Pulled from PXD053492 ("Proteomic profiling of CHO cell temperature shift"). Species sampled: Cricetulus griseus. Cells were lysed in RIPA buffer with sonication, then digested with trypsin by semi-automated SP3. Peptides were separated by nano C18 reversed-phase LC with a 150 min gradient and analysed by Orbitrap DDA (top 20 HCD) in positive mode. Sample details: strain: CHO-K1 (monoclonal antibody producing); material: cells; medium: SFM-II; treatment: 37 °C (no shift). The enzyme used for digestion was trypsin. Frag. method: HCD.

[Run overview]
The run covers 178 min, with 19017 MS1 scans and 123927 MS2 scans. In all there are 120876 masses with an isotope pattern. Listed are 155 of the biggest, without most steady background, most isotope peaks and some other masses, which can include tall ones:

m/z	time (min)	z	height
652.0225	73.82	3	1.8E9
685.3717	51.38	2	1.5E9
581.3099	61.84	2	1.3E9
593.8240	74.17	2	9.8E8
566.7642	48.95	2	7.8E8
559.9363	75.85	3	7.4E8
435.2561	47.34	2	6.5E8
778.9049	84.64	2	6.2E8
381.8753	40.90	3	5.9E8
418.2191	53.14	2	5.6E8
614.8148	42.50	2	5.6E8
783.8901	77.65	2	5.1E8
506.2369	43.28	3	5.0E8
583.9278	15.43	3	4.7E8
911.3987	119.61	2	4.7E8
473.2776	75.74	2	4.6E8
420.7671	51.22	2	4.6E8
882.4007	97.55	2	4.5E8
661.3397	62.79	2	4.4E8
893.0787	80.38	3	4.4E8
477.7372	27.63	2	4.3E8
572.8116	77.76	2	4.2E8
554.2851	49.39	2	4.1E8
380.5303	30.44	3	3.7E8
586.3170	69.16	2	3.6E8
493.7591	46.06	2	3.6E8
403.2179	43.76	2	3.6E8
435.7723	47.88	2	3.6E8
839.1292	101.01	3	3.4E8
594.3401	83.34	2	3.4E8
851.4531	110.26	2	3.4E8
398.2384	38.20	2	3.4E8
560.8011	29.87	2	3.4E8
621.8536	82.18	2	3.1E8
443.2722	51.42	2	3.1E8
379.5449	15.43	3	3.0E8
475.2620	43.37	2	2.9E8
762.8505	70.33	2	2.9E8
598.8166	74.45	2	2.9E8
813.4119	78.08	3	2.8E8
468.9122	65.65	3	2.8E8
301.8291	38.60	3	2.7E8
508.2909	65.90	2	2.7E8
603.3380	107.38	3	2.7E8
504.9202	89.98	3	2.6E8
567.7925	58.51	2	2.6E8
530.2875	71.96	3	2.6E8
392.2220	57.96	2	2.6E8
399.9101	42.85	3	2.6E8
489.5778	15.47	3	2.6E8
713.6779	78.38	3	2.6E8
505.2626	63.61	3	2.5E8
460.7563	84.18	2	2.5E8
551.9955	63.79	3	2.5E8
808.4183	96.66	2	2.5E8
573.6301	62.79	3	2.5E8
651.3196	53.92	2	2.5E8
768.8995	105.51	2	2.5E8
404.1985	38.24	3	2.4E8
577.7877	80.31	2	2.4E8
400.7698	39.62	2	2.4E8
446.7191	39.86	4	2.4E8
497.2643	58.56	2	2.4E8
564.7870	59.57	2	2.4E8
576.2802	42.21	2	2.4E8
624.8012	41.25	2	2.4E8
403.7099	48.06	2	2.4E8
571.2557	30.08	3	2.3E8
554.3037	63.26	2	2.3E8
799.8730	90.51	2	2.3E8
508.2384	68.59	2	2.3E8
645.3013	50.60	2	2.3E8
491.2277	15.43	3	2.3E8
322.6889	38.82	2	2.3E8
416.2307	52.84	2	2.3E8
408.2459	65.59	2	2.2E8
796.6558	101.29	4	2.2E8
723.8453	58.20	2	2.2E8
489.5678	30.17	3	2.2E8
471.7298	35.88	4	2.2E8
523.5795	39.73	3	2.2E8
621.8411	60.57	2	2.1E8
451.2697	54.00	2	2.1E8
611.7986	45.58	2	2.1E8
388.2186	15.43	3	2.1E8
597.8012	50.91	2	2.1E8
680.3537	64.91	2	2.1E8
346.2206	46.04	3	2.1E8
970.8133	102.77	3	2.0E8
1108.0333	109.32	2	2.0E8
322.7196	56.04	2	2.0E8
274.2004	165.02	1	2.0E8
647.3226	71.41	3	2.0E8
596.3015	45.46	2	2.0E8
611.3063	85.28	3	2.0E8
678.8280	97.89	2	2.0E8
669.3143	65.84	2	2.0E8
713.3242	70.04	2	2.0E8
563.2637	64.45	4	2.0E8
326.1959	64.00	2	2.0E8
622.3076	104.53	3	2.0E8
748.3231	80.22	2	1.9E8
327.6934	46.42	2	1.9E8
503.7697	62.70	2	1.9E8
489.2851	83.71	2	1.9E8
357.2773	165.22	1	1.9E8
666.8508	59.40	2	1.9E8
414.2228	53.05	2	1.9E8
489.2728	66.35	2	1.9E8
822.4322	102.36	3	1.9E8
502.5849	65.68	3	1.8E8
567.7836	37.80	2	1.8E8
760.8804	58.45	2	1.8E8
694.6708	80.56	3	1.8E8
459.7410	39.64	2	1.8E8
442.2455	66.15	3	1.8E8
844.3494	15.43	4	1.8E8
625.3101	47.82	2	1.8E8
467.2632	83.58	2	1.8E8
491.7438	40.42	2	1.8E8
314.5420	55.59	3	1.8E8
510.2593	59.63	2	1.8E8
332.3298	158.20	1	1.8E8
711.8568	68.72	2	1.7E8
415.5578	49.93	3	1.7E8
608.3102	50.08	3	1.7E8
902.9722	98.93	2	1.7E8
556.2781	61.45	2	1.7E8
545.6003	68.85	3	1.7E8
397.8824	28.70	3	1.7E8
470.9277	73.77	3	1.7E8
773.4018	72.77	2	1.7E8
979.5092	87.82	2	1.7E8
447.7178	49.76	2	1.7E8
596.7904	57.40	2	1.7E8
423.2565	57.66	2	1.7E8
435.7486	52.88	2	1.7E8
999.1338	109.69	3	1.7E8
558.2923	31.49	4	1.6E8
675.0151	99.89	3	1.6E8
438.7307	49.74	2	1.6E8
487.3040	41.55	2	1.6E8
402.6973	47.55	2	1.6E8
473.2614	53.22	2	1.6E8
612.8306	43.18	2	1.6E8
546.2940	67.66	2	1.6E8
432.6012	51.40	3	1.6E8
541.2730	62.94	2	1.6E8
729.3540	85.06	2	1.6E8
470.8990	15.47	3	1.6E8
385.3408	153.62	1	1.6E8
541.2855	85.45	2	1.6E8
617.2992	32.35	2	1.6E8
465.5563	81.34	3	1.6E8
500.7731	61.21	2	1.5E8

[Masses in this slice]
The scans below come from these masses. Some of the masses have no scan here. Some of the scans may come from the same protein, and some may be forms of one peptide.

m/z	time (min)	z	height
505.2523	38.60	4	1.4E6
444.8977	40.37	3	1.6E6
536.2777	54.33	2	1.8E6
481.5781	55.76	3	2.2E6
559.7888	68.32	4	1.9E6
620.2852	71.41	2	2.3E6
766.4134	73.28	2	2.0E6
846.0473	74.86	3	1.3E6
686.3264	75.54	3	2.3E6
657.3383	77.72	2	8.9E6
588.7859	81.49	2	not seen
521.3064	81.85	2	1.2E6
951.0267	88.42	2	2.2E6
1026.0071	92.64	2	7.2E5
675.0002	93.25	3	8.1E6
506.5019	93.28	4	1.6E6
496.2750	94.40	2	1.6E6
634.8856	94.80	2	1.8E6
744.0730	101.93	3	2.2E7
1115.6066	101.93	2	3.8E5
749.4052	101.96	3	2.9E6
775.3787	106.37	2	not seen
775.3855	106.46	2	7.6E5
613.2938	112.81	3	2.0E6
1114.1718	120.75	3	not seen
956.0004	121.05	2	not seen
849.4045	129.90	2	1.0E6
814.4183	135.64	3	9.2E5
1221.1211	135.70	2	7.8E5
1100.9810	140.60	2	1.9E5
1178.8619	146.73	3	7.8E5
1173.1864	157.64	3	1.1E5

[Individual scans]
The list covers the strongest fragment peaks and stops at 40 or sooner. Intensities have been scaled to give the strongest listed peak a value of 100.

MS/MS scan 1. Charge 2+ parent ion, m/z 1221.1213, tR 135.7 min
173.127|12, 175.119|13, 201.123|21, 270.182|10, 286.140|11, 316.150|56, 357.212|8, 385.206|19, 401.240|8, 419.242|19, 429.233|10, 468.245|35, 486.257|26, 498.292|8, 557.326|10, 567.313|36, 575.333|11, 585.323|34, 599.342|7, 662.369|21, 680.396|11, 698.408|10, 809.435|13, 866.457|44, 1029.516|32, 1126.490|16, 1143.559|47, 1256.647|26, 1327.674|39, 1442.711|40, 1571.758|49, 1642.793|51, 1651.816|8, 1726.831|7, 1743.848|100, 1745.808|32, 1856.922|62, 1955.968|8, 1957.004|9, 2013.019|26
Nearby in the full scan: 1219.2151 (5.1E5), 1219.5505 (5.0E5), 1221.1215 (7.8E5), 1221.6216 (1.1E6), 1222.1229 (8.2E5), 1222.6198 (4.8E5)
Proposed sequence: TVDIGVITAEDALNYGFSGVMLR - almost certain, 99%
Interpreted peaks:
y16 1743.848
y17 1856.922
b3 316.150
y15 1642.793
y14 1571.758
y10 1143.559
y8 866.457
y13 1442.711
y12 1327.674
b6-H2O 567.313
b5-H2O 468.245
b6 585.323
y9 1029.516
b5 486.257
y11 1256.647
y19 2013.019
b2 201.123
y6 662.369
y3 419.242
int(VDIG) 385.206
y1 175.119
y7 809.435
a2 173.127
int(DIG) 286.140
y5 575.333
b7-H2O 680.396
int(IGV) 270.182
b7 698.408
a6 557.326
b4 429.233
y18 1955.968
a4 401.240
y16-NH3 1726.831

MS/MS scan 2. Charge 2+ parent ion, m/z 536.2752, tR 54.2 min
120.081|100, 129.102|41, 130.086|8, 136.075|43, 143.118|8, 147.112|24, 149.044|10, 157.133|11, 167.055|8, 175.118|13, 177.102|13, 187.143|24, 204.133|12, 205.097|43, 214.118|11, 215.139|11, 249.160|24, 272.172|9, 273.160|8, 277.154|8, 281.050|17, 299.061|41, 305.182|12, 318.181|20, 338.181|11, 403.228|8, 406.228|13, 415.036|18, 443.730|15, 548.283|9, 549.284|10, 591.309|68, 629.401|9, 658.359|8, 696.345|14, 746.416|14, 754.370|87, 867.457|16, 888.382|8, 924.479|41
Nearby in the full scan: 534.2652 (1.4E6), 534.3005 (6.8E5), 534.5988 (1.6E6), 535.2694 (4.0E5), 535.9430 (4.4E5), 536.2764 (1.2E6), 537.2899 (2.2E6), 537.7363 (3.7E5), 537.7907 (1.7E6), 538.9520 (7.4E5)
Proposed sequence: FGLYGQTTGK - almost certain, 99%
Interpreted peaks:
imm(F) 120.081
y7 754.370
y6 591.309
imm(Y) 136.075
b2 205.097
y9 924.479
y1-H2O 129.102
y1 147.112
int(LY-CO) 249.160
b3 318.181
y8 867.457
y4 406.228
a2 177.102
y2 204.133
y3 305.182
y1-NH3 130.086
int(LY) 277.154

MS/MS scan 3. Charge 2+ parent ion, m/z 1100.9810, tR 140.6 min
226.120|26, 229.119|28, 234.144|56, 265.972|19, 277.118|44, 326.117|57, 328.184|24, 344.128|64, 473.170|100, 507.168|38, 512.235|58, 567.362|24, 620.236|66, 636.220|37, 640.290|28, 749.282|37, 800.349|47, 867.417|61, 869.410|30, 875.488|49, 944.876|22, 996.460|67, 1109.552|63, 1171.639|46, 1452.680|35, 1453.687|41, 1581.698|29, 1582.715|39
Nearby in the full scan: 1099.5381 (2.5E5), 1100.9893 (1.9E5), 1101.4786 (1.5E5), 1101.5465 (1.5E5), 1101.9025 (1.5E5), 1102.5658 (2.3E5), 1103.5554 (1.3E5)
Proposed sequence: C[Pyro-carbamidomethyl]TVEFEDDLLENLQDYSK - more likely than not, 70%
Interpreted peaks:
b4 473.170
y8 996.460
b5 620.236
b3 344.128
y9 1109.552
y7 867.417
y4 512.235
b3-H2O 326.117
y2 234.144
int(EF) 277.118
y12 isotope 1453.687
int(FEDD) 507.168
b6 749.282
y12 1452.680
int(VE) 229.119
y5 640.290

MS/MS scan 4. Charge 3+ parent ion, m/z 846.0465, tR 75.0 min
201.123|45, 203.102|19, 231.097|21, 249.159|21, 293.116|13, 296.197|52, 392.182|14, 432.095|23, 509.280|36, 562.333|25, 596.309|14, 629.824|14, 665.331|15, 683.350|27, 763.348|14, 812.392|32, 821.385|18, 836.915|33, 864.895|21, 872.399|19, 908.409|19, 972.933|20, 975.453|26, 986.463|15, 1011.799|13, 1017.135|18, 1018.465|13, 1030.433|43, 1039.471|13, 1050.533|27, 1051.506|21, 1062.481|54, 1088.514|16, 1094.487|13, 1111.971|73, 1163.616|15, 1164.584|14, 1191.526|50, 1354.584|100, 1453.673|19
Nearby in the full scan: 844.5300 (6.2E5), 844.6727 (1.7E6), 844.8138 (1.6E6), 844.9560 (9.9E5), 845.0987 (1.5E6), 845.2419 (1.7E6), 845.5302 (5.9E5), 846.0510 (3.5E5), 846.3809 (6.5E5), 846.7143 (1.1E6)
Proposed sequence: LSIYDESSSTVYESYESSPQHK - almost certain, 99%
Interpreted peaks:
y11 1354.584
y19^2+ 1111.971
y9 1062.481
b3-H2O 296.197
y10 1191.526
b2 201.123
y18^2+ 1030.433
y4 509.280
y7 812.392
y6 683.350
y8 975.453
y15^2+ 864.895
y17^2+ 972.933
y16^2+ 908.409
y12 1453.673
y14^2+ 821.385
y6-H2O 665.331
int(IYD) 392.182
y5 596.309

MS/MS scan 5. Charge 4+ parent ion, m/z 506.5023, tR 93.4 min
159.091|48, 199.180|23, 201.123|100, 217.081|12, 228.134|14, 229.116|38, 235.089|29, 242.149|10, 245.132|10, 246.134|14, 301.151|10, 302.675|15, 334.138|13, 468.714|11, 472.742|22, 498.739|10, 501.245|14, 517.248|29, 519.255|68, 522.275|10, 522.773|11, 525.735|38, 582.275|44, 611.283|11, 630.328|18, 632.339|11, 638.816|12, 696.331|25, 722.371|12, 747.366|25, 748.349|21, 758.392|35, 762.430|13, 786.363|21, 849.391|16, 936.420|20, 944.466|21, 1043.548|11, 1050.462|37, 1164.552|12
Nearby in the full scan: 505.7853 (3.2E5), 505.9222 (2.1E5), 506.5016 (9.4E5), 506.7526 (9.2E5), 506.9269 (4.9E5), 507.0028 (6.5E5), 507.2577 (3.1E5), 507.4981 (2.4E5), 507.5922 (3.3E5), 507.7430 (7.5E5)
Proposed sequence: GKDFAIDIINSTHDYWK - almost certain, 99%
Interpreted peaks:
int(ID-CO) 201.123
b5 519.255
imm(W) 159.091
y9^2+ 582.275
int(ID) 229.116
y8^2+ 525.735
y8 1050.462
y11^2+ 696.331
b7 747.366
y5 748.349
y7 936.420
y6 849.391
int(IN) 228.134
b5-H2O 501.245
int(DFA) 334.138
y10^2+ 638.816
y4 611.283
y7^2+ 468.714
b6 632.339
b3 301.151

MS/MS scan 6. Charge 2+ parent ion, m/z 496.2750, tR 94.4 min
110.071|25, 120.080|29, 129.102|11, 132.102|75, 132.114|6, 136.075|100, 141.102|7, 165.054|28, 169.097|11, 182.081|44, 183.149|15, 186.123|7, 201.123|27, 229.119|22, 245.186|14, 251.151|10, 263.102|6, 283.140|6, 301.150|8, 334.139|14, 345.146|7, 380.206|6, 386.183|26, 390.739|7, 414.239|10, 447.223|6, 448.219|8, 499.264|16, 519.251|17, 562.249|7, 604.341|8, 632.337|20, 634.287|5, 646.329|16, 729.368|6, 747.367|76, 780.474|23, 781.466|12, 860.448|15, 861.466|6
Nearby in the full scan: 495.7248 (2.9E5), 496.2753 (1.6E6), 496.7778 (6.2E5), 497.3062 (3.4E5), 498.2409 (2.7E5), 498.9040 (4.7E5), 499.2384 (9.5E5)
Against scan 5, this peptide measures about 1031.44 Da lighter. The peaks in common include that scan's b3, b5, b6 and b7.
Proposed sequence: GKDFAIDII - almost certain, 99%
Interpreted peaks:
b7 747.367
y1 132.102
imm(F) 120.080
b6 632.337
b5 519.251
b8 860.448
y2 245.186
int(DFA) 334.139
b2-NH3 169.097
a6 604.341
b4 448.219
b3 301.150
b2 186.123
b3-H2O 283.140
int(DFAI) 447.223

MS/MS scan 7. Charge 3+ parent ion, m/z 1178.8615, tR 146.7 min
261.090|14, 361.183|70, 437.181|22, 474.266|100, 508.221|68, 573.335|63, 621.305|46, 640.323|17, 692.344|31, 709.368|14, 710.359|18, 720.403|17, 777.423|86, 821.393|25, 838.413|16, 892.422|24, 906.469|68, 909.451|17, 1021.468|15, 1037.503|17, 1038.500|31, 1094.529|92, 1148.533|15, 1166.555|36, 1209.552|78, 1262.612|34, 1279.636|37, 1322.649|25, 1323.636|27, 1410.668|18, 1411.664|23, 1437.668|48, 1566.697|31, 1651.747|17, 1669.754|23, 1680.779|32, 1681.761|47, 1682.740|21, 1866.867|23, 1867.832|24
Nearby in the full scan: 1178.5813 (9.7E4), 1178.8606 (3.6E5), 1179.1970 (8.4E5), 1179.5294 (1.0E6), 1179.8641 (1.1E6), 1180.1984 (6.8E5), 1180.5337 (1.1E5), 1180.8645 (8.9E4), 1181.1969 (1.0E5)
Proposed sequence: QPPMALAEAEQLMEEWNEDLDGMEGFVLEGR - almost certain, 99%
Interpreted peaks:
y4 474.266
y10 1094.529
y7 777.423
y11 1209.552
y3 361.183
b5-NH3 508.221
y8 906.469
y5 573.335
y13 1437.668
b6-NH3 621.305
b12 1279.636
b11 1166.555
b12-NH3 1262.612
b10 1038.500
b7-NH3 692.344
y14 1566.697
y12 1322.649
b8-NH3 821.393
b9-NH3 892.422
b13 isotope 1411.664
b4-NH3 437.181
b13 1410.668
b15-NH3 1651.747
b9 909.451
y6 720.403
y9 1037.503
b8 838.413
b11-H2O 1148.533
b10-NH3 1021.468
b7 709.368
int(ME) 261.090

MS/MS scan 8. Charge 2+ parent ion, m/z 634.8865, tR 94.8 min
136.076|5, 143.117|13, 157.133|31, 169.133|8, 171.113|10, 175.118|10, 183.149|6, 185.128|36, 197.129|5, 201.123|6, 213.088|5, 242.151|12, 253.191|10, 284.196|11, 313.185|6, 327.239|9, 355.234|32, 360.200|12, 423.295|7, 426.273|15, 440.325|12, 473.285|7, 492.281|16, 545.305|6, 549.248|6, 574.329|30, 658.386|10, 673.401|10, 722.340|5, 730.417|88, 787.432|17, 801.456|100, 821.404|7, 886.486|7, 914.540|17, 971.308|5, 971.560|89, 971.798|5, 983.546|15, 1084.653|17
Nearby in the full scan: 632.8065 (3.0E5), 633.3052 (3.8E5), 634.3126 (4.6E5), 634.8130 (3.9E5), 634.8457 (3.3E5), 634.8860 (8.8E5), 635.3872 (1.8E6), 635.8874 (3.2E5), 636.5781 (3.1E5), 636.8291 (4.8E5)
Proposed sequence: ALIGLAGVTLGQR - almost certain, 99%
Interpreted peaks:
y8 801.456
y10 971.560
y7 730.417
b2 185.128
b4 355.234
a2 157.133
y5 574.329
y11 1084.653
y9 914.540
int(GLA) 242.151
y3 360.200
int(LIG) 284.196
y1 175.118
y6 673.401
a4 327.239
y4 473.285
int(VT) 201.123
Probable co-eluting peptide: GLDPVEILQER/2 at m/z 634.84, with b2 171.113, y4 545.305, y5 658.386, y6 787.432, y8 983.546

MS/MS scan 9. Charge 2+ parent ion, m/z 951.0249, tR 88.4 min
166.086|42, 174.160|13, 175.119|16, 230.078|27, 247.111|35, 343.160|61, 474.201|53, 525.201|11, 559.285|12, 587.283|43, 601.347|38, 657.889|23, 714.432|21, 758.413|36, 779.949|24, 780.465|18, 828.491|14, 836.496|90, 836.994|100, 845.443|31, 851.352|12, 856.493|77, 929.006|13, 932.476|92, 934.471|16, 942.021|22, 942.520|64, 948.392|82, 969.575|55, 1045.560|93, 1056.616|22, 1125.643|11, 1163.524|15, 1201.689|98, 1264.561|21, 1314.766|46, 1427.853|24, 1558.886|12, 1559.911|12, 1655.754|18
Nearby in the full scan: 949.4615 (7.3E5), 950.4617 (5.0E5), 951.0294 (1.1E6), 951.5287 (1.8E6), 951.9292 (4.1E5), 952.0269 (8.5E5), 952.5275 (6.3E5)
Proposed sequence: none found

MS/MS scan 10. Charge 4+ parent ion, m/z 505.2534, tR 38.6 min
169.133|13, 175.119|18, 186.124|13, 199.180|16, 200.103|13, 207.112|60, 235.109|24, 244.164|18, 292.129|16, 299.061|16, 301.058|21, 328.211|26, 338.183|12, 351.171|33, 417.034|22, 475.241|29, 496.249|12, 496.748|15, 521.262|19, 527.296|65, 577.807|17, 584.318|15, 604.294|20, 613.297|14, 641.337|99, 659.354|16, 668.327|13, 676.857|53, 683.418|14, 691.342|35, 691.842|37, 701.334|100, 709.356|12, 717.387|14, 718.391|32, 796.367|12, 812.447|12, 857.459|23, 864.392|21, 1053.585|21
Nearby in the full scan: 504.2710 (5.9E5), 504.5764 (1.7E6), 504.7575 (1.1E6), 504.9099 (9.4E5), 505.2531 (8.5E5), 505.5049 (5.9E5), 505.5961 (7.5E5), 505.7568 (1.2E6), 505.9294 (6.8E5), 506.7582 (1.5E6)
Proposed sequence: TKKEPVDENLYPEHYR - almost certain, 99%
Interpreted peaks:
y5 701.334
y5^2+ 351.171
y3 475.241
y6 864.392
y4 604.294
b9^2+ 521.262
y1 175.119
b10^2+ 577.807
b6 683.418
int(PVDENL) 668.327
y2 338.183

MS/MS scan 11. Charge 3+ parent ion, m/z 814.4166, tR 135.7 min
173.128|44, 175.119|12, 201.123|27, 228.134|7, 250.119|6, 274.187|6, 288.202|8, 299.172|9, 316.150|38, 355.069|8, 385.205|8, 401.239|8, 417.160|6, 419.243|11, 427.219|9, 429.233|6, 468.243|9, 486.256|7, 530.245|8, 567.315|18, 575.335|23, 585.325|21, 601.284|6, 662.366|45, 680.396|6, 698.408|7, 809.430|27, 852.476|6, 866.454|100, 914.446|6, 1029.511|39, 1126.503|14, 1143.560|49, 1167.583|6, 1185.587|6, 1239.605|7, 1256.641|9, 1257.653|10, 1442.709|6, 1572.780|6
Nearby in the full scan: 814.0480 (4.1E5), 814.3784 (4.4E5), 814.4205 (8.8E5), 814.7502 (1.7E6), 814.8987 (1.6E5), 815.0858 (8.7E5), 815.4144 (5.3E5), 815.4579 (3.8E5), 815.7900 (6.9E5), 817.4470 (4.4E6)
The same neutral mass as scan 1, in a different charge state and at about the same time. Shared peaks include scan 1's y5, y6, y7, y8, y9, y10, y11 and y13.
Proposed sequence: TVDIGVITAEDALNYGFSGVMLR - almost certain, 99%
Interpreted peaks:
y8 866.454
y10 1143.560
y6 662.366
a2 173.128
y9 1029.511
b3 316.150
y7 809.430
b2 201.123
y5 575.335
b6 585.325
b6-H2O 567.315
y1 175.119
y3 419.243
y11 isotope 1257.653
b5-H2O 468.243
int(ALN) 299.172
y11 1256.641
a4 401.239
y2 288.202
int(VDIG) 385.205
y11-NH3 1239.605
b5 486.256
int(LN) 228.134
b7 698.408
int(TAED) 417.160
b12 1185.587
b12-H2O 1167.583
b7-H2O 680.396
y13 1442.709
b9-H2O 852.476
b4 429.233

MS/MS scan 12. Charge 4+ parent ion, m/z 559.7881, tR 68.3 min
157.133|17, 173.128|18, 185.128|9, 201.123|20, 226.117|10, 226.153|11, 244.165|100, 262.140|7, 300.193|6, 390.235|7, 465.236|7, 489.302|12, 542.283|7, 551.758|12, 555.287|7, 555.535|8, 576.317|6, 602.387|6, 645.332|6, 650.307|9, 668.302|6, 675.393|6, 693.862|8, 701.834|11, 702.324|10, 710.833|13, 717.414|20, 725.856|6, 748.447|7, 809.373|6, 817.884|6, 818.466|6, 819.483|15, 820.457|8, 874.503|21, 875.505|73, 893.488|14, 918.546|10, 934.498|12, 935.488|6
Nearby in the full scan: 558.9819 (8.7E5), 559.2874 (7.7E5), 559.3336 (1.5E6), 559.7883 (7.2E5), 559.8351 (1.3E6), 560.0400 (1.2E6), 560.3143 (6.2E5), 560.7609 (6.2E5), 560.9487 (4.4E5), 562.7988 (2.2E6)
Proposed sequence: ETAHWKPPPFNDVDIVKDK - highly likely, 90%
Interpreted peaks:
y6 717.414
b12^2+ 710.833
y4 489.302
b12-H2O^2+ 701.834
b12-NH3^2+ 702.324
p-NH3^4+ 555.535
y12^2+ 693.862
y3 390.235
y2 262.140
p-H2O^4+ 555.287
b8-H2O^2+ 465.236
y5 602.387
b14^2+ 817.884
int(PPPFND) 668.302
b14-NH3^2+ 809.373

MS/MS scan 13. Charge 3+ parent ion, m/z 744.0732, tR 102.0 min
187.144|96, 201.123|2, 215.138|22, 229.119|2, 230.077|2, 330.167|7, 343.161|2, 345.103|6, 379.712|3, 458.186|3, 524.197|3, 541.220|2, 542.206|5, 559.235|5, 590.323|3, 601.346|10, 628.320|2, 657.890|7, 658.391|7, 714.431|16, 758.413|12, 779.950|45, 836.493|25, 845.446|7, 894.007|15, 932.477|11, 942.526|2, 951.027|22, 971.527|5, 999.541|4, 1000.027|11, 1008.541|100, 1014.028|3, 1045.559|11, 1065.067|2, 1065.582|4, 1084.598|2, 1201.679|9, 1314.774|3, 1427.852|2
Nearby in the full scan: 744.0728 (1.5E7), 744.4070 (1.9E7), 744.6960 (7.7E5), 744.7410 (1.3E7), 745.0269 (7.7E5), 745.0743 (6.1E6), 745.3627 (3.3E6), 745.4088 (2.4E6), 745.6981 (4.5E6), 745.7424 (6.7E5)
Proposed sequence: TLDNDIMLIKLASP[Oxidation]VTLNSR - almost certain, 99%
Interpreted peaks:
y18^2+ 1008.541
a2 187.144
y14^2+ 779.950
y15^2+ 836.493
y17^2+ 951.027
b2 215.138
y13^2+ 714.431
y16^2+ 894.007
y18-NH3^2+ 1000.027
y11^2+ 601.346
y11 1201.679
y12^2+ isotope 658.391
b3 330.167
y12^2+ 657.890
int(DND) 345.103
b5 559.235
b5-NH3 542.206
y18-H2O^2+ 999.541
int(LDND) 458.186
y12 1314.774
y5 590.323
y13 1427.852
int(LD) 229.119
b5-H2O 541.220
int(VT) 201.123
int(LDN) 343.161
int(DN) 230.077

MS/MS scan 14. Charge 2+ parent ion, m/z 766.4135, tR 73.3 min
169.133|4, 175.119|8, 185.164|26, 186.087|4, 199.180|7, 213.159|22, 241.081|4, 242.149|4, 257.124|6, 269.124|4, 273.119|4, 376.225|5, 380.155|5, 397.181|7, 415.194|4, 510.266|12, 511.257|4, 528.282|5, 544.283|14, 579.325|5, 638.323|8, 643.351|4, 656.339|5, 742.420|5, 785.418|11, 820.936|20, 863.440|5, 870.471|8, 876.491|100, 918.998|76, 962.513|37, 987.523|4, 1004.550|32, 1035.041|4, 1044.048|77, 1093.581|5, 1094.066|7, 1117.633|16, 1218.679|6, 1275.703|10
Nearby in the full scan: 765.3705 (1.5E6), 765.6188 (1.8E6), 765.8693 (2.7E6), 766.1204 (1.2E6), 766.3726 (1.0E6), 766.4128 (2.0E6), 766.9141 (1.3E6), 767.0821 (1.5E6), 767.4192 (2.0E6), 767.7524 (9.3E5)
Proposed sequence: AGQGTLQPSLYQIR - almost certain, 99%
Interpreted peaks:
y7 876.491
y8 1004.550
y9 1117.633
b6-H2O 510.266
y11 1275.703
y1 175.119
b7-H2O 638.323
b5-H2O 397.181
b3 257.124
y10 1218.679
b6 528.282
b7 656.339
y4 579.325
y8-NH3 987.523
b5 415.194
Probable co-eluting peptide: IVYSPVAGTRPSESIVVPGNTR/3 at m/z 767.08, with b2 213.159, b3 376.225, y5 544.283, y6 643.351, y7 742.420

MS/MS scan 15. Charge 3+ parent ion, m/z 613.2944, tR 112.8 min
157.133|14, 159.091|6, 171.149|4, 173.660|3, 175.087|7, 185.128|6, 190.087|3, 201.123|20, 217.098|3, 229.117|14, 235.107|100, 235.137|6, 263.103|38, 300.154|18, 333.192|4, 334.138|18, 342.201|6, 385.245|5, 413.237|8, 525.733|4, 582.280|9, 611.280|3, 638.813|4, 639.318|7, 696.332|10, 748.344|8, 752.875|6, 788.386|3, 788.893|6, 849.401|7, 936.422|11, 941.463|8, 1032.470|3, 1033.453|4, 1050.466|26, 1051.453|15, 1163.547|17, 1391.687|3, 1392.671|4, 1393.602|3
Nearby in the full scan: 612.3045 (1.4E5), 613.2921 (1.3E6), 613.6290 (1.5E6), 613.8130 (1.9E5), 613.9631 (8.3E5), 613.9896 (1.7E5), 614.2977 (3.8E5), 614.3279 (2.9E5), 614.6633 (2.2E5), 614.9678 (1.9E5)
Against scan 5, the neutral mass is about 185.12 Da lighter. Shared peaks include scan 5's y5, y6, y7, y8, y8^2+, y9^2+, y10^2+ and y11^2+. Shifted by that mass: scan 5's b5 to 334.138 (b3 here).
Proposed sequence: DFAIDIINSTHDYWK - almost certain, 99%
Interpreted peaks:
a2 235.107
b2 263.103
y8 1050.466
int(ID-CO) 201.123
b3 334.138
int(AID) 300.154
y9 1163.547
int(ID) 229.117
int(AI-CO) 157.133
y7 936.422
y11^2+ 696.332
y9^2+ 582.280
y5 748.344
int(AIDI) 413.237
y6 849.401
int(IDI) 342.201
y12^2+ 752.875
imm(W) 159.091
int(AI) 185.128
y13^2+ isotope 788.893
y2 333.192
y8^2+ 525.733
y10^2+ 638.813
y8-NH3 1033.453
y13^2+ 788.386
y8-H2O 1032.470
y11 1391.687
y4 611.280

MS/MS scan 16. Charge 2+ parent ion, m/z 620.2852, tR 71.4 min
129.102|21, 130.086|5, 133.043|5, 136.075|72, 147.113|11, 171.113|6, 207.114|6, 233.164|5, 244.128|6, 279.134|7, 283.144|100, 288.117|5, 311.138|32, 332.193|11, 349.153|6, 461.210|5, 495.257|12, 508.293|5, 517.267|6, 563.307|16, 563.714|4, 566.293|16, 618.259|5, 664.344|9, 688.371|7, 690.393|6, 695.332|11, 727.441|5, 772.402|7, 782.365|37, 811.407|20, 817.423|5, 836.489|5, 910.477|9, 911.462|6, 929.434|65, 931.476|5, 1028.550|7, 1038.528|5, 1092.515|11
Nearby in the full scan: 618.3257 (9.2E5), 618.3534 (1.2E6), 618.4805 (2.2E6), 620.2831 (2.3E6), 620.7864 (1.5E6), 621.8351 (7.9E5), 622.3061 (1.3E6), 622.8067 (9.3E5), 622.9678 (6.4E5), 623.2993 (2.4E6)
Proposed sequence: FYFSEAYNAK - almost certain, 99%
Interpreted peaks:
a2 283.144
imm(Y) 136.075
y8 929.434
y7 782.365
b2 311.138
y1-H2O 129.102
y5 566.293
y4 495.257
y6 695.332
y9 1092.515
y1 147.113
y3 332.193
int(AYN) 349.153
y1-NH3 130.086
int(SEA) 288.117

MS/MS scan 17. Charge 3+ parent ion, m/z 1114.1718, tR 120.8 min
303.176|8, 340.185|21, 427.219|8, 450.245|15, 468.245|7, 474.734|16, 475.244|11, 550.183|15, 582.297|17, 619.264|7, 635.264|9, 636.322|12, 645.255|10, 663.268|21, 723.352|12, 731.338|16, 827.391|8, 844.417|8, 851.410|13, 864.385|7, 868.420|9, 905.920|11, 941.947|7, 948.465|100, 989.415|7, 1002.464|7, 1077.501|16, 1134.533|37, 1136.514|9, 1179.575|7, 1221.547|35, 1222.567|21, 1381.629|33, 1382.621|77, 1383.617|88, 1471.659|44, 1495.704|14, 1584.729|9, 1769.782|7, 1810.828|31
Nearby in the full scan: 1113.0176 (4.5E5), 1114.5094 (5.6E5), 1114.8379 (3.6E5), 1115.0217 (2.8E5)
Proposed sequence: DTMSDLPEIQNGASAPEISYSGEPQSWFQR - almost certain, 99%
Interpreted peaks:
y7 948.465
y12 1471.659
y9 1134.533
y10 1221.547
y15 1810.828
int(LPE) 340.185
b6 663.268
y7^2+ 474.734
y8 1077.501
b5 550.183
y3 450.245
y6 851.410
y4 636.322
y5 723.352
y15^2+ 905.920
b6-H2O 645.255
y13 1584.729
a6 635.264
int(PEIS) 427.219
y2 303.176
int(PEIQ) 468.245

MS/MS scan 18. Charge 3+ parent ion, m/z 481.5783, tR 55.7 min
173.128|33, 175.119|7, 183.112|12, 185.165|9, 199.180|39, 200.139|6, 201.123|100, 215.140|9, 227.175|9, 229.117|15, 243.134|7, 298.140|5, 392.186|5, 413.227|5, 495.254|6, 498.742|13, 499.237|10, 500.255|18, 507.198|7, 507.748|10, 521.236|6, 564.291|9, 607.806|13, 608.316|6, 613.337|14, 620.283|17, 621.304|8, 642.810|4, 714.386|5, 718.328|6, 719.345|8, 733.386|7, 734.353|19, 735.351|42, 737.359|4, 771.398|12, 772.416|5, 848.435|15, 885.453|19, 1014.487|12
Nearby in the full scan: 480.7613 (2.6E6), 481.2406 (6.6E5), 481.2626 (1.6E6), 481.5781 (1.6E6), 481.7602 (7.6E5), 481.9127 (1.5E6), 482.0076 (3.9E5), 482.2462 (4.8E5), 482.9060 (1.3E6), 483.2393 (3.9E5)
Proposed sequence: DLSLENGTLSHTR - almost certain, 99%
Interpreted peaks:
a2 201.123
y8 885.453
y4 500.255
b2 229.117
y5 613.337
y11^2+ 607.806
y9-H2O^2+ 498.742
y7 771.398
y9 1014.487
y9-NH3^2+ 499.237
y9^2+ 507.748
int(TL) 215.140
y10^2+ 564.291
y1 175.119
int(LE) 243.134
b3-H2O 298.140
y6 714.386
y3 413.227

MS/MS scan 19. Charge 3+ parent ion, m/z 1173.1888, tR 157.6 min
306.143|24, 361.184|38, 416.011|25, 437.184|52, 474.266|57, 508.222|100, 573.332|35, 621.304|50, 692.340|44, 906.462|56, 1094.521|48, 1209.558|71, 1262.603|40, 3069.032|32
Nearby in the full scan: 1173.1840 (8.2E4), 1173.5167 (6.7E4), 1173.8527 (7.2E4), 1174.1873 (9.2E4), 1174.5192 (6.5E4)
Relative to scan 7, the neutral mass is about 17.02 Da lighter. Recurring here: that scan's y3, y4, y5, y8, y10 and y11. Moved by the same mass: scan 7's b7 to 692.340, b12 to 1262.603.
Proposed sequence: [Gln->pyro-Glu]-QPPMALAEAEQLMEEWNEDLDGMEGFVLEGR - highly likely, 90%
Interpreted peaks:
b5 508.222
y11 1209.558
y4 474.266
y8 906.462
b4 437.184
b6 621.304
y10 1094.521
b7 692.340
b12 1262.603
y3 361.184
y5 573.332
b3 306.143

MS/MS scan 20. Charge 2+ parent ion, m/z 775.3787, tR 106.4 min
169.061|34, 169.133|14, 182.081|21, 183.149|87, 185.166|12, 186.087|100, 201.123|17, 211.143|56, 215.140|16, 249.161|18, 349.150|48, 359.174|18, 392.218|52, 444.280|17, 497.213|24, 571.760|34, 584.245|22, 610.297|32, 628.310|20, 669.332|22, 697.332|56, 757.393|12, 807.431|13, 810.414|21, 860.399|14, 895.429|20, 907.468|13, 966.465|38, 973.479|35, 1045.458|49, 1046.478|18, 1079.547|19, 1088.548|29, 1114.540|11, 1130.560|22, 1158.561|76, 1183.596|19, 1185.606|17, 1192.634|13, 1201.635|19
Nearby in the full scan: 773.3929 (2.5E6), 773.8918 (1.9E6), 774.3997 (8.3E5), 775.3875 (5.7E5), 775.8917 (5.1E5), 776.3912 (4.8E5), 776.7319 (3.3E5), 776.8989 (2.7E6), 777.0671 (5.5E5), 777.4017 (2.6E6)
Proposed sequence: GQYISPFHDIPIY - highly likely, 90%
Interpreted peaks:
b2 186.087
int(IP-CO) 183.149
b10 1158.561
int(IP) 211.143
y3 392.218
b9 1045.458
b3 349.150
b2-NH3 169.061
int(PFHDI) 610.297
y9 1088.548
int(PFHD) 497.213
a10 1130.560
y1 182.081
b11^2+ 628.310
y10-H2O 1183.596
y10 1201.635
int(IS) 201.123
y6 757.393

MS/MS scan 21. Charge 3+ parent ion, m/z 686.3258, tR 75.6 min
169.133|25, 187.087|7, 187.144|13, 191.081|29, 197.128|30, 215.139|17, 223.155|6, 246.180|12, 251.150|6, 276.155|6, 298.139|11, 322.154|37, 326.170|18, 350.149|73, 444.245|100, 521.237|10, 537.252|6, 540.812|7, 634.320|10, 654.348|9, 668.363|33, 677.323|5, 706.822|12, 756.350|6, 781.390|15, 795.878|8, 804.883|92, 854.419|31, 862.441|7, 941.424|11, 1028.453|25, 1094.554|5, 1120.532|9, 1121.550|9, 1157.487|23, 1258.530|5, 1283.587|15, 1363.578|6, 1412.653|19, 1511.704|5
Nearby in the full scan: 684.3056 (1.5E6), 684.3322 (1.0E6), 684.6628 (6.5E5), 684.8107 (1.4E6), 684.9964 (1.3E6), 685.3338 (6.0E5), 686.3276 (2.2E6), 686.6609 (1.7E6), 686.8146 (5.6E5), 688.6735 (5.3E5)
Proposed sequence: YWVPVEYEEEEKTEVK - almost certain, 99%
Interpreted peaks:
y13^2+ 804.883
b2 350.149
a2 322.154
y14^2+ 854.419
int(VP) 197.128
int(VP-CO) 169.133
y11 1412.653
int(PVE) 326.170
y10 1283.587
y11^2+ 706.822
y2 246.180
y9 1120.532
y13-H2O^2+ 795.878
y7 862.441
y12^2+ 756.350
y12 1511.704
Probable co-eluting peptide: LTESC[Carbamidomethyl]FLDC[Carbamidomethyl]VK/2 at m/z 686.32, with b2 215.139, y4 521.237, y5 634.320, y6 781.390, y7 941.424, y8 1028.453, y9 1157.487

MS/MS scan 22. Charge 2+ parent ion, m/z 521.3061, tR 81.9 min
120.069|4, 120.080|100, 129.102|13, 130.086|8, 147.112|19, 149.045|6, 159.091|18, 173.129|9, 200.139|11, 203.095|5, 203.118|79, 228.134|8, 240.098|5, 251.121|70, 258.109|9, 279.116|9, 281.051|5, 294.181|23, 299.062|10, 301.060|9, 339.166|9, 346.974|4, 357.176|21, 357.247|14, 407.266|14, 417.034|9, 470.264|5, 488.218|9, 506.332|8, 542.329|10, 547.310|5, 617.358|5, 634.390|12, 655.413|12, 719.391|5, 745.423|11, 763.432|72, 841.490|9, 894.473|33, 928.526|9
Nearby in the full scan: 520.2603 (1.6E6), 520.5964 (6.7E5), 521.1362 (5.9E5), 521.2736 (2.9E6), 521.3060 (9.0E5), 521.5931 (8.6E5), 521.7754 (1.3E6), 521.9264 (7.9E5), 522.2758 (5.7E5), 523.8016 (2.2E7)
Proposed sequence: ISWLGQPLK - almost certain, 99%
Interpreted peaks:
y1 147.112
imm(W) 159.091
y3 357.247
y1-H2O 129.102
y6 655.413
y5 542.329
y8 928.526
a2 173.129
y7 841.490
y1-NH3 130.086

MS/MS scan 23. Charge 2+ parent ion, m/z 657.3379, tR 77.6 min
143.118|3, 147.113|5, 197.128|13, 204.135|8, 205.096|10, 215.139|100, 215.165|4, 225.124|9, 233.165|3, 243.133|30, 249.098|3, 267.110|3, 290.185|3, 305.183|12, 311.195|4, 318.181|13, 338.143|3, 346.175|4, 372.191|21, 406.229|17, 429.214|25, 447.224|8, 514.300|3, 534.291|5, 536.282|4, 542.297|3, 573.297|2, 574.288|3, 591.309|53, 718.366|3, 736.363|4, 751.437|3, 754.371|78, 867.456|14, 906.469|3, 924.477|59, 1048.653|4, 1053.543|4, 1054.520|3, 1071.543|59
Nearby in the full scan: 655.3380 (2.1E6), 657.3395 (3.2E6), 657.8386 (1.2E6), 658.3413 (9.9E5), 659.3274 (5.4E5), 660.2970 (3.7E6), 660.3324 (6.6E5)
Compared with scan 2, the neutral mass is about 242.13 Da heavier. Recurring here: scan 2's y1, y2, y3, y4, y6, y7, y8 and y9. Shifted by that mass: that scan's b2 to 447.224 (b4 here).
Proposed sequence: EIFGLYGQTTGK - almost certain, 99%
Interpreted peaks:
a2 215.139
y7 754.371
y9 924.477
y10 1071.543
y6 591.309
b2 243.133
b4-H2O 429.214
b3-H2O 372.191
y4 406.229
y8 867.456
int(IFG) 318.181
y3 305.183
int(FG) 205.096
b2-H2O 225.124
b4 447.224
y2 204.135
y5 534.291
y1 147.113
y7-H2O 736.363
y10^2+ 536.282
y10-H2O 1053.543
y10-NH3 1054.520
y9-H2O 906.469
b5-H2O 542.297
y6-NH3 574.288
y6-H2O 573.297

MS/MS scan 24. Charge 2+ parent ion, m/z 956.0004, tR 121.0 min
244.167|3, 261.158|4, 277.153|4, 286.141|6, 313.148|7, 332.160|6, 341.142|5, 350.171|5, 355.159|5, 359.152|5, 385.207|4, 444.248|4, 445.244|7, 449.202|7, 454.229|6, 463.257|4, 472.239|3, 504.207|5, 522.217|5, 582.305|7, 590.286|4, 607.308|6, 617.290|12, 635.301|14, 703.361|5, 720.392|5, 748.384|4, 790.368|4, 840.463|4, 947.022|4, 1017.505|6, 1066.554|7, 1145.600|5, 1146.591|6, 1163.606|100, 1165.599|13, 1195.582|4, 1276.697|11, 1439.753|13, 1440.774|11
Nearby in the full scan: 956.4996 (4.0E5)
Proposed sequence: IGDSVYLPPEAFTFNLK - highly likely, 90%
Interpreted peaks:
y10 1163.606
b6 635.301
y12 1439.753
b6-H2O 617.290
y11 1276.697
y9 1066.554
y10^2+ 582.305
int(EAFT) 449.202
y10-NH3 1146.591
b5-H2O 454.229
a6 607.308
int(SVY-H2O) 332.160
b3 286.141
int(SVY) 350.171
b4-H2O 355.159
a7 720.392
y10-H2O 1145.600
int(SVYL) 463.257
int(YL) 277.153
y7 840.463
a5 444.248
b7 748.384
b5 472.239

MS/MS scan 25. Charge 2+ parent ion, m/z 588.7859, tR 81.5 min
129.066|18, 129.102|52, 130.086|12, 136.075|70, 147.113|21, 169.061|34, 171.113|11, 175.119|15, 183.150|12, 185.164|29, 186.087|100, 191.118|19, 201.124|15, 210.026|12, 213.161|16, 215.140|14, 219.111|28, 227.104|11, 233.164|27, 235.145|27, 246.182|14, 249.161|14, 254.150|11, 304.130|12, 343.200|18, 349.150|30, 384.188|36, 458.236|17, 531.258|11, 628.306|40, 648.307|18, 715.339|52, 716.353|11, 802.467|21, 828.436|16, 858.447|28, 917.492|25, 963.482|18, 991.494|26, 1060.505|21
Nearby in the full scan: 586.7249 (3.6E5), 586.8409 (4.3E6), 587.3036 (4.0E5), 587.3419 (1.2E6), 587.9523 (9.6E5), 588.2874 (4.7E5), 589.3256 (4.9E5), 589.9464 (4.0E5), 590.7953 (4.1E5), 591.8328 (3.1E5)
Compared with scan 20, the neutral mass is about 373.19 Da lighter. The peaks in common include scan 20's b2 and b3. Shifted by that mass: scan 20's y10 to 828.436 (y7 here).
Proposed sequence: GQYISPFHDI - almost certain, 99%
Interpreted peaks:
b2 186.087
imm(Y) 136.075
y6 715.339
y5 628.306
y3 384.188
b2-NH3 169.061
b3 349.150
y8 991.494
y7 828.436
int(IS) 201.124
y4 531.258

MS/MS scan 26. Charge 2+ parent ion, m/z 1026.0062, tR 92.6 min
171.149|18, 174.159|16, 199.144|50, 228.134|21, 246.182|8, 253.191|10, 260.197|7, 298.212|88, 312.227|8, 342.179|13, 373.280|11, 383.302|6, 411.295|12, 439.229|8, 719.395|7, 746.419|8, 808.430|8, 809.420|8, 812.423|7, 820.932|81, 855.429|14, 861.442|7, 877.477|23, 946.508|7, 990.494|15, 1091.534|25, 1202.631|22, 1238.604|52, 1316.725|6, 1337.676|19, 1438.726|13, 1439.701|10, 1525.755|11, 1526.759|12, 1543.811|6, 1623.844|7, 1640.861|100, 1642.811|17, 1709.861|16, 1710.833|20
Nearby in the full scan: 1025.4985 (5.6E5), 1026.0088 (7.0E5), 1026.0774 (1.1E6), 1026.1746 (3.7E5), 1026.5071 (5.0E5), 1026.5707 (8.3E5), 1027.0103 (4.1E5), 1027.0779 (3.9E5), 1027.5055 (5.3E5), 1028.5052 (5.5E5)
Proposed sequence: LNNPSSTVFTEDC[Carbamidomethyl]NVLLK - almost certain, 99%
Interpreted peaks:
y10 1238.604
y9 1091.534
b2 228.134
y11 1337.676
y15 1709.861
y8 990.494
y15^2+ 855.429
y12 1438.726
b3 342.179
y13 isotope 1526.759
y3 373.280
y13 1525.755
b4 439.229
y6 746.419
y7 861.442
y2 260.197

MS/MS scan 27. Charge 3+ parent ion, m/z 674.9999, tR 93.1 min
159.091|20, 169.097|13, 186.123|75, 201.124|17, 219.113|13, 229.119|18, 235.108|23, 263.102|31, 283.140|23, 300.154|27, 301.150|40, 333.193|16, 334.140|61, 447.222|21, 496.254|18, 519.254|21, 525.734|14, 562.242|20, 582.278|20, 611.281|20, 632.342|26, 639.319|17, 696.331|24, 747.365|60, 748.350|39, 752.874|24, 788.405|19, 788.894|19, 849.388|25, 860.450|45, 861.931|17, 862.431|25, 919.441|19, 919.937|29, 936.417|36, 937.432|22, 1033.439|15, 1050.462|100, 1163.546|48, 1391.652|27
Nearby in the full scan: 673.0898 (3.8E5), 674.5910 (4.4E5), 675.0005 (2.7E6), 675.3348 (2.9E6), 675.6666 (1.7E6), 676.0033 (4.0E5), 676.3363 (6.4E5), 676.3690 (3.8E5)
The same neutral mass as scan 5, at another charge and at about the same time. Shared peaks include that scan's b7, y4, y6, y7, y8, y8^2+, y9^2+ and y11^2+.
Proposed sequence: GKDFAIDIINSTHDYWK - almost certain, 99%
Interpreted peaks:
y8 1050.462
b2 186.123
int(DFA) 334.140
b7 747.365
y9 1163.546
b8 860.450
b3 301.150
y7 936.417
int(DF) 263.102
y15^2+ isotope 919.937
int(AID) 300.154
y11 1391.652
b6 632.342
y14^2+ isotope 862.431
y6 849.388
y11^2+ 696.331
y12^2+ 752.874
int(DF-CO) 235.108
b3-H2O 283.140
int(DFAI) 447.222
b5 519.254
y4 611.281
y9^2+ 582.278
imm(W) 159.091
y15^2+ 919.441
y3 496.254
int(ID) 229.119
y14^2+ 861.931
int(ID-CO) 201.124
y2 333.193
y8-NH3 1033.439
y8^2+ 525.734
b2-NH3 169.097
int(FA) 219.113

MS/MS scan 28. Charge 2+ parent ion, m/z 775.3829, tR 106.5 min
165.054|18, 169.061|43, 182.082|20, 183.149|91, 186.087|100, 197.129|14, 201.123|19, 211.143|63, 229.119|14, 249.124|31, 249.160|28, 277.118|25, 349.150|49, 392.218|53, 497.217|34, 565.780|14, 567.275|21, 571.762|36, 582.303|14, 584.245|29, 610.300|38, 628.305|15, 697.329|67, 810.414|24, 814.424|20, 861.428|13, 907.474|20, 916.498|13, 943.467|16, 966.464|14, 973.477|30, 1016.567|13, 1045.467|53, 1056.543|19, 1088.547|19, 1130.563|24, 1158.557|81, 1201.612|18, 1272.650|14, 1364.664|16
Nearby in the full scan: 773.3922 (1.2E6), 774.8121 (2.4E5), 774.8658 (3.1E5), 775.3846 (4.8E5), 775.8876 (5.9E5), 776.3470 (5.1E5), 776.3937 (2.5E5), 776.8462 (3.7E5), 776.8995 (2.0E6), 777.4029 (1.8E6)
The same precursor as scan 20 and at about the same time. Shared peaks include that scan's b3, b9, b10, b11^2+, y1, y3, y9 and y10.
Proposed sequence: GQYISPFHDIPIY - almost certain, 99%
Interpreted peaks:
b2 186.087
b10 1158.557
y3 392.218
b9 1045.467
b3 349.150
b2-NH3 169.061
int(PFHDI) 610.300
int(PFHD) 497.217
a10 1130.563
y1 182.082
y9 1088.547
y10 1201.612
y11 1364.664
b11^2+ 628.305

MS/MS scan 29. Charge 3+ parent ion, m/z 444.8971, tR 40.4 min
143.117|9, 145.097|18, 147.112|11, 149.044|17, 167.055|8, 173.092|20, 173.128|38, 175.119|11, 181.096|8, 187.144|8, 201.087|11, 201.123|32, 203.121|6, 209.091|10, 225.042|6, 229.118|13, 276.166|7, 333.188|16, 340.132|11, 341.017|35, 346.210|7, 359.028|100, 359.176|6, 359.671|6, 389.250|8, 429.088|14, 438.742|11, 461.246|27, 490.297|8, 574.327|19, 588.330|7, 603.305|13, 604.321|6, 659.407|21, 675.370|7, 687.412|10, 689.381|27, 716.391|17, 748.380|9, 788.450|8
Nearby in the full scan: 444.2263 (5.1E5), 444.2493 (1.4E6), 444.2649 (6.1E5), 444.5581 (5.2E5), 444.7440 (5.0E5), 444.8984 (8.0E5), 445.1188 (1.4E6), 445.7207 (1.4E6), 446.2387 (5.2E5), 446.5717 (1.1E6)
Proposed sequence: EPMVKEETLTR - highly likely, 90%
Interpreted peaks:
y7^2+ 438.742
y1 175.119
b3-H2O 340.132
b2-H2O 209.091
y6 748.380
y4 490.297
y3 389.250
y2 276.166
Probable co-eluting peptide: EALLQASR/2 at m/z 444.25, with b2 201.087, y3 333.188, y4 461.246, y5 574.327, y6 687.412

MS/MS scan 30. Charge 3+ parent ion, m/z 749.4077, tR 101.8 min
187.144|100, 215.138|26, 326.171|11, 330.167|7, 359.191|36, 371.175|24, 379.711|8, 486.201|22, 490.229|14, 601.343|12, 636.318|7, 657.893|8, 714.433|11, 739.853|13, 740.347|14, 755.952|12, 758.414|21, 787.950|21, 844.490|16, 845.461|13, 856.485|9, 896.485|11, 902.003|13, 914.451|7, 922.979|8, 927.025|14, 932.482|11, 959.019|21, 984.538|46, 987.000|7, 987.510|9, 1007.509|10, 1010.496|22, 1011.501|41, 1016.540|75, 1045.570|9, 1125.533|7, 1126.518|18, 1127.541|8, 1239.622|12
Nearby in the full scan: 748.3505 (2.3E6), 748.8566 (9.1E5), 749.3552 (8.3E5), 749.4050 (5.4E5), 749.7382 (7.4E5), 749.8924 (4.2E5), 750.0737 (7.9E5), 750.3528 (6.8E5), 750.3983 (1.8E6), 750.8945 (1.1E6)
Proposed sequence: TLDNDIM[Oxidation]LIKLASP[Oxidation]VTLNSR - less likely, 35%
Interpreted peaks:
a2 187.144
y18^2+ 1016.540
y18-CH4SO^2+ 984.538
b2 215.138
y14^2+ 787.950
y17^2+ 959.019
y15^2+ 844.490
y17-CH4SO^2+ 927.025
y16^2+ 902.003
y14-CH4SO^2+ 755.952
y11^2+ 601.343
y13^2+ 714.433
y12^2+ 657.893
b3 330.167

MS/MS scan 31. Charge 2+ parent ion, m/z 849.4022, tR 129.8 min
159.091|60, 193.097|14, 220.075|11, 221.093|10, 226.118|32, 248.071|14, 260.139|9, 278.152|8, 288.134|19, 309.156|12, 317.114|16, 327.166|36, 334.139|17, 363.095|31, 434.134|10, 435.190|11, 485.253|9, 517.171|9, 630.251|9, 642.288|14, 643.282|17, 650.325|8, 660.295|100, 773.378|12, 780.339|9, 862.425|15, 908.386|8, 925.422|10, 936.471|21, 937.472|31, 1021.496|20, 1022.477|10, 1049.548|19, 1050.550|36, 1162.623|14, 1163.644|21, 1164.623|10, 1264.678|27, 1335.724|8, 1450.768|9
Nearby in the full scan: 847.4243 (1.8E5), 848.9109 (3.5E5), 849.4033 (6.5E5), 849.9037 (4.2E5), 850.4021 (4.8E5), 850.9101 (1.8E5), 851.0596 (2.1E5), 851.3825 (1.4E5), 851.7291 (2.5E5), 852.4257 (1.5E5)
Proposed sequence: GYIWNYGAIPQTWE - highly likely, 85%
Interpreted peaks:
y5 660.295
imm(W) 159.091
int(PQT) 327.166
b9-NH3 1021.496
y5-NH3 643.282
y2 334.139
a2 193.097
y5-H2O 642.288
int(PQT-H2O) 309.156
y6 773.378
y3 435.190
b8 925.422
b2 221.093
b6-NH3 780.339
b8-NH3 908.386

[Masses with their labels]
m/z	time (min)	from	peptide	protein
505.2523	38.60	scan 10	TKKEPVDENLYPEHYR	Dnmt1
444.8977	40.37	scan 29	EPMVKEETLTR	Dnmt1
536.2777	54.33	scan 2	FGLYGQTTGK	inorganic diphosphatase (G3H6S8)
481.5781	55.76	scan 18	DLSLENGTLSHTR	Dnmt1
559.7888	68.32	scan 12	ETAHWKPPPFNDVDIVKDK	Ndufs2
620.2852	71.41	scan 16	FYFSEAYNAK	Dnmt1
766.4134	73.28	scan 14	AGQGTLQPSLYQIR	Flii
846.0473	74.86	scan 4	LSIYDESSSTVYESYESSPQHK	Dnmt1
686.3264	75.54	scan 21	YWVPVEYEEEEKTEVK	Flii
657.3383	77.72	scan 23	EIFGLYGQTTGK	inorganic diphosphatase (G3H6S8)
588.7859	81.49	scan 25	GQYISPFHDI	inorganic diphosphatase (G3H6S8)
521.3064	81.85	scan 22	ISWLGQPLK	Dnmt1
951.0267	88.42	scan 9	unknown	-
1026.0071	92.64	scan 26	LNNPSSTVFTEDC[Carbamidomethyl]NVLLK	Dnmt1
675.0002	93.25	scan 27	GKDFAIDIINSTHDYWK	inorganic diphosphatase (G3H6S8)
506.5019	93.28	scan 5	GKDFAIDIINSTHDYWK	inorganic diphosphatase (G3H6S8)
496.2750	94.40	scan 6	GKDFAIDII	inorganic diphosphatase (G3H6S8)
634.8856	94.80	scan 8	ALIGLAGVTLGQR	Dnmt1
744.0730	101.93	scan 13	TLDNDIMLIKLASP[Oxidation]VTLNSR	trypsin (G3HL18)
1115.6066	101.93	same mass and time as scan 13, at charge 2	TLDNDIMLIKLASP[Oxidation]VTLNSR	trypsin (G3HL18)
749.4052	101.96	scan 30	TLDNDIM[Oxidation]LIKLASP[Oxidation]VTLNSR (only a guess)	trypsin (G3HL18), if the peptide is right
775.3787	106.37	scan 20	GQYISPFHDIPIY	inorganic diphosphatase (G3H6S8)
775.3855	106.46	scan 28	GQYISPFHDIPIY	inorganic diphosphatase (G3H6S8)
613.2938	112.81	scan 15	DFAIDIINSTHDYWK	inorganic diphosphatase (G3H6S8)
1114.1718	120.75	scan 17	DTMSDLPEIQNGASAPEISYSGEPQSWFQR	Dnmt1
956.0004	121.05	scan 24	IGDSVYLPPEAFTFNLK	Dnmt1
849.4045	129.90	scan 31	GYIWNYGAIPQTWE	inorganic diphosphatase (G3H6S8)
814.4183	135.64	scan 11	TVDIGVITAEDALNYGFSGVMLR	Ndufs2
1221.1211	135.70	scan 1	TVDIGVITAEDALNYGFSGVMLR	Ndufs2
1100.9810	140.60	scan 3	C[Pyro-carbamidomethyl]TVEFEDDLLENLQDYSK (uncertain)	Dnmt1, if the peptide is right
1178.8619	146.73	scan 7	QPPMALAEAEQLMEEWNEDLDGMEGFVLEGR	Flii
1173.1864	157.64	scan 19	[Gln->pyro-Glu]-QPPMALAEAEQLMEEWNEDLDGMEGFVLEGR	Flii

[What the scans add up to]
- Scans 1, 11 and 12: 2 peptides of NADH dehydrogenase [ubiquinone] iron-sulfur protein 2, mitochondrial (Ndufs2, G3HTY6). These scans cover residues 57-75 and 272-294 of its 463 residues.
- Scans 2, 5, 6, 15, 20, 23, 25, 27, 28 and 31: 8 peptides of inorganic diphosphatase (I79_006047, G3H6S8). These scans cover residues 26-38, 71-84, 194-210 and 280-291 of its 329 residues.
- Scans 4, 8, 10, 16, 17, 18, 22, 24, 26 and 29: 10 peptides of DNA (cytosine-5)-methyltransferase (Dnmt1, A0A9J7FUZ5). These scans cover residues 89-101, 327-337, 382-403, 580-592, 727-735, 932-948, 956-971, 1079-1088, 1175-1192 and 1365-1394 of its 1613 residues. Scan 3 may belong here too.
- Scans 7, 14, 19 and 21: 3 peptides of Protein flightless-1 homolog (Flii, A0A9J7GCW7). These scans cover residues 885-915, 940-955 and 1049-1062 of its 1271 residues.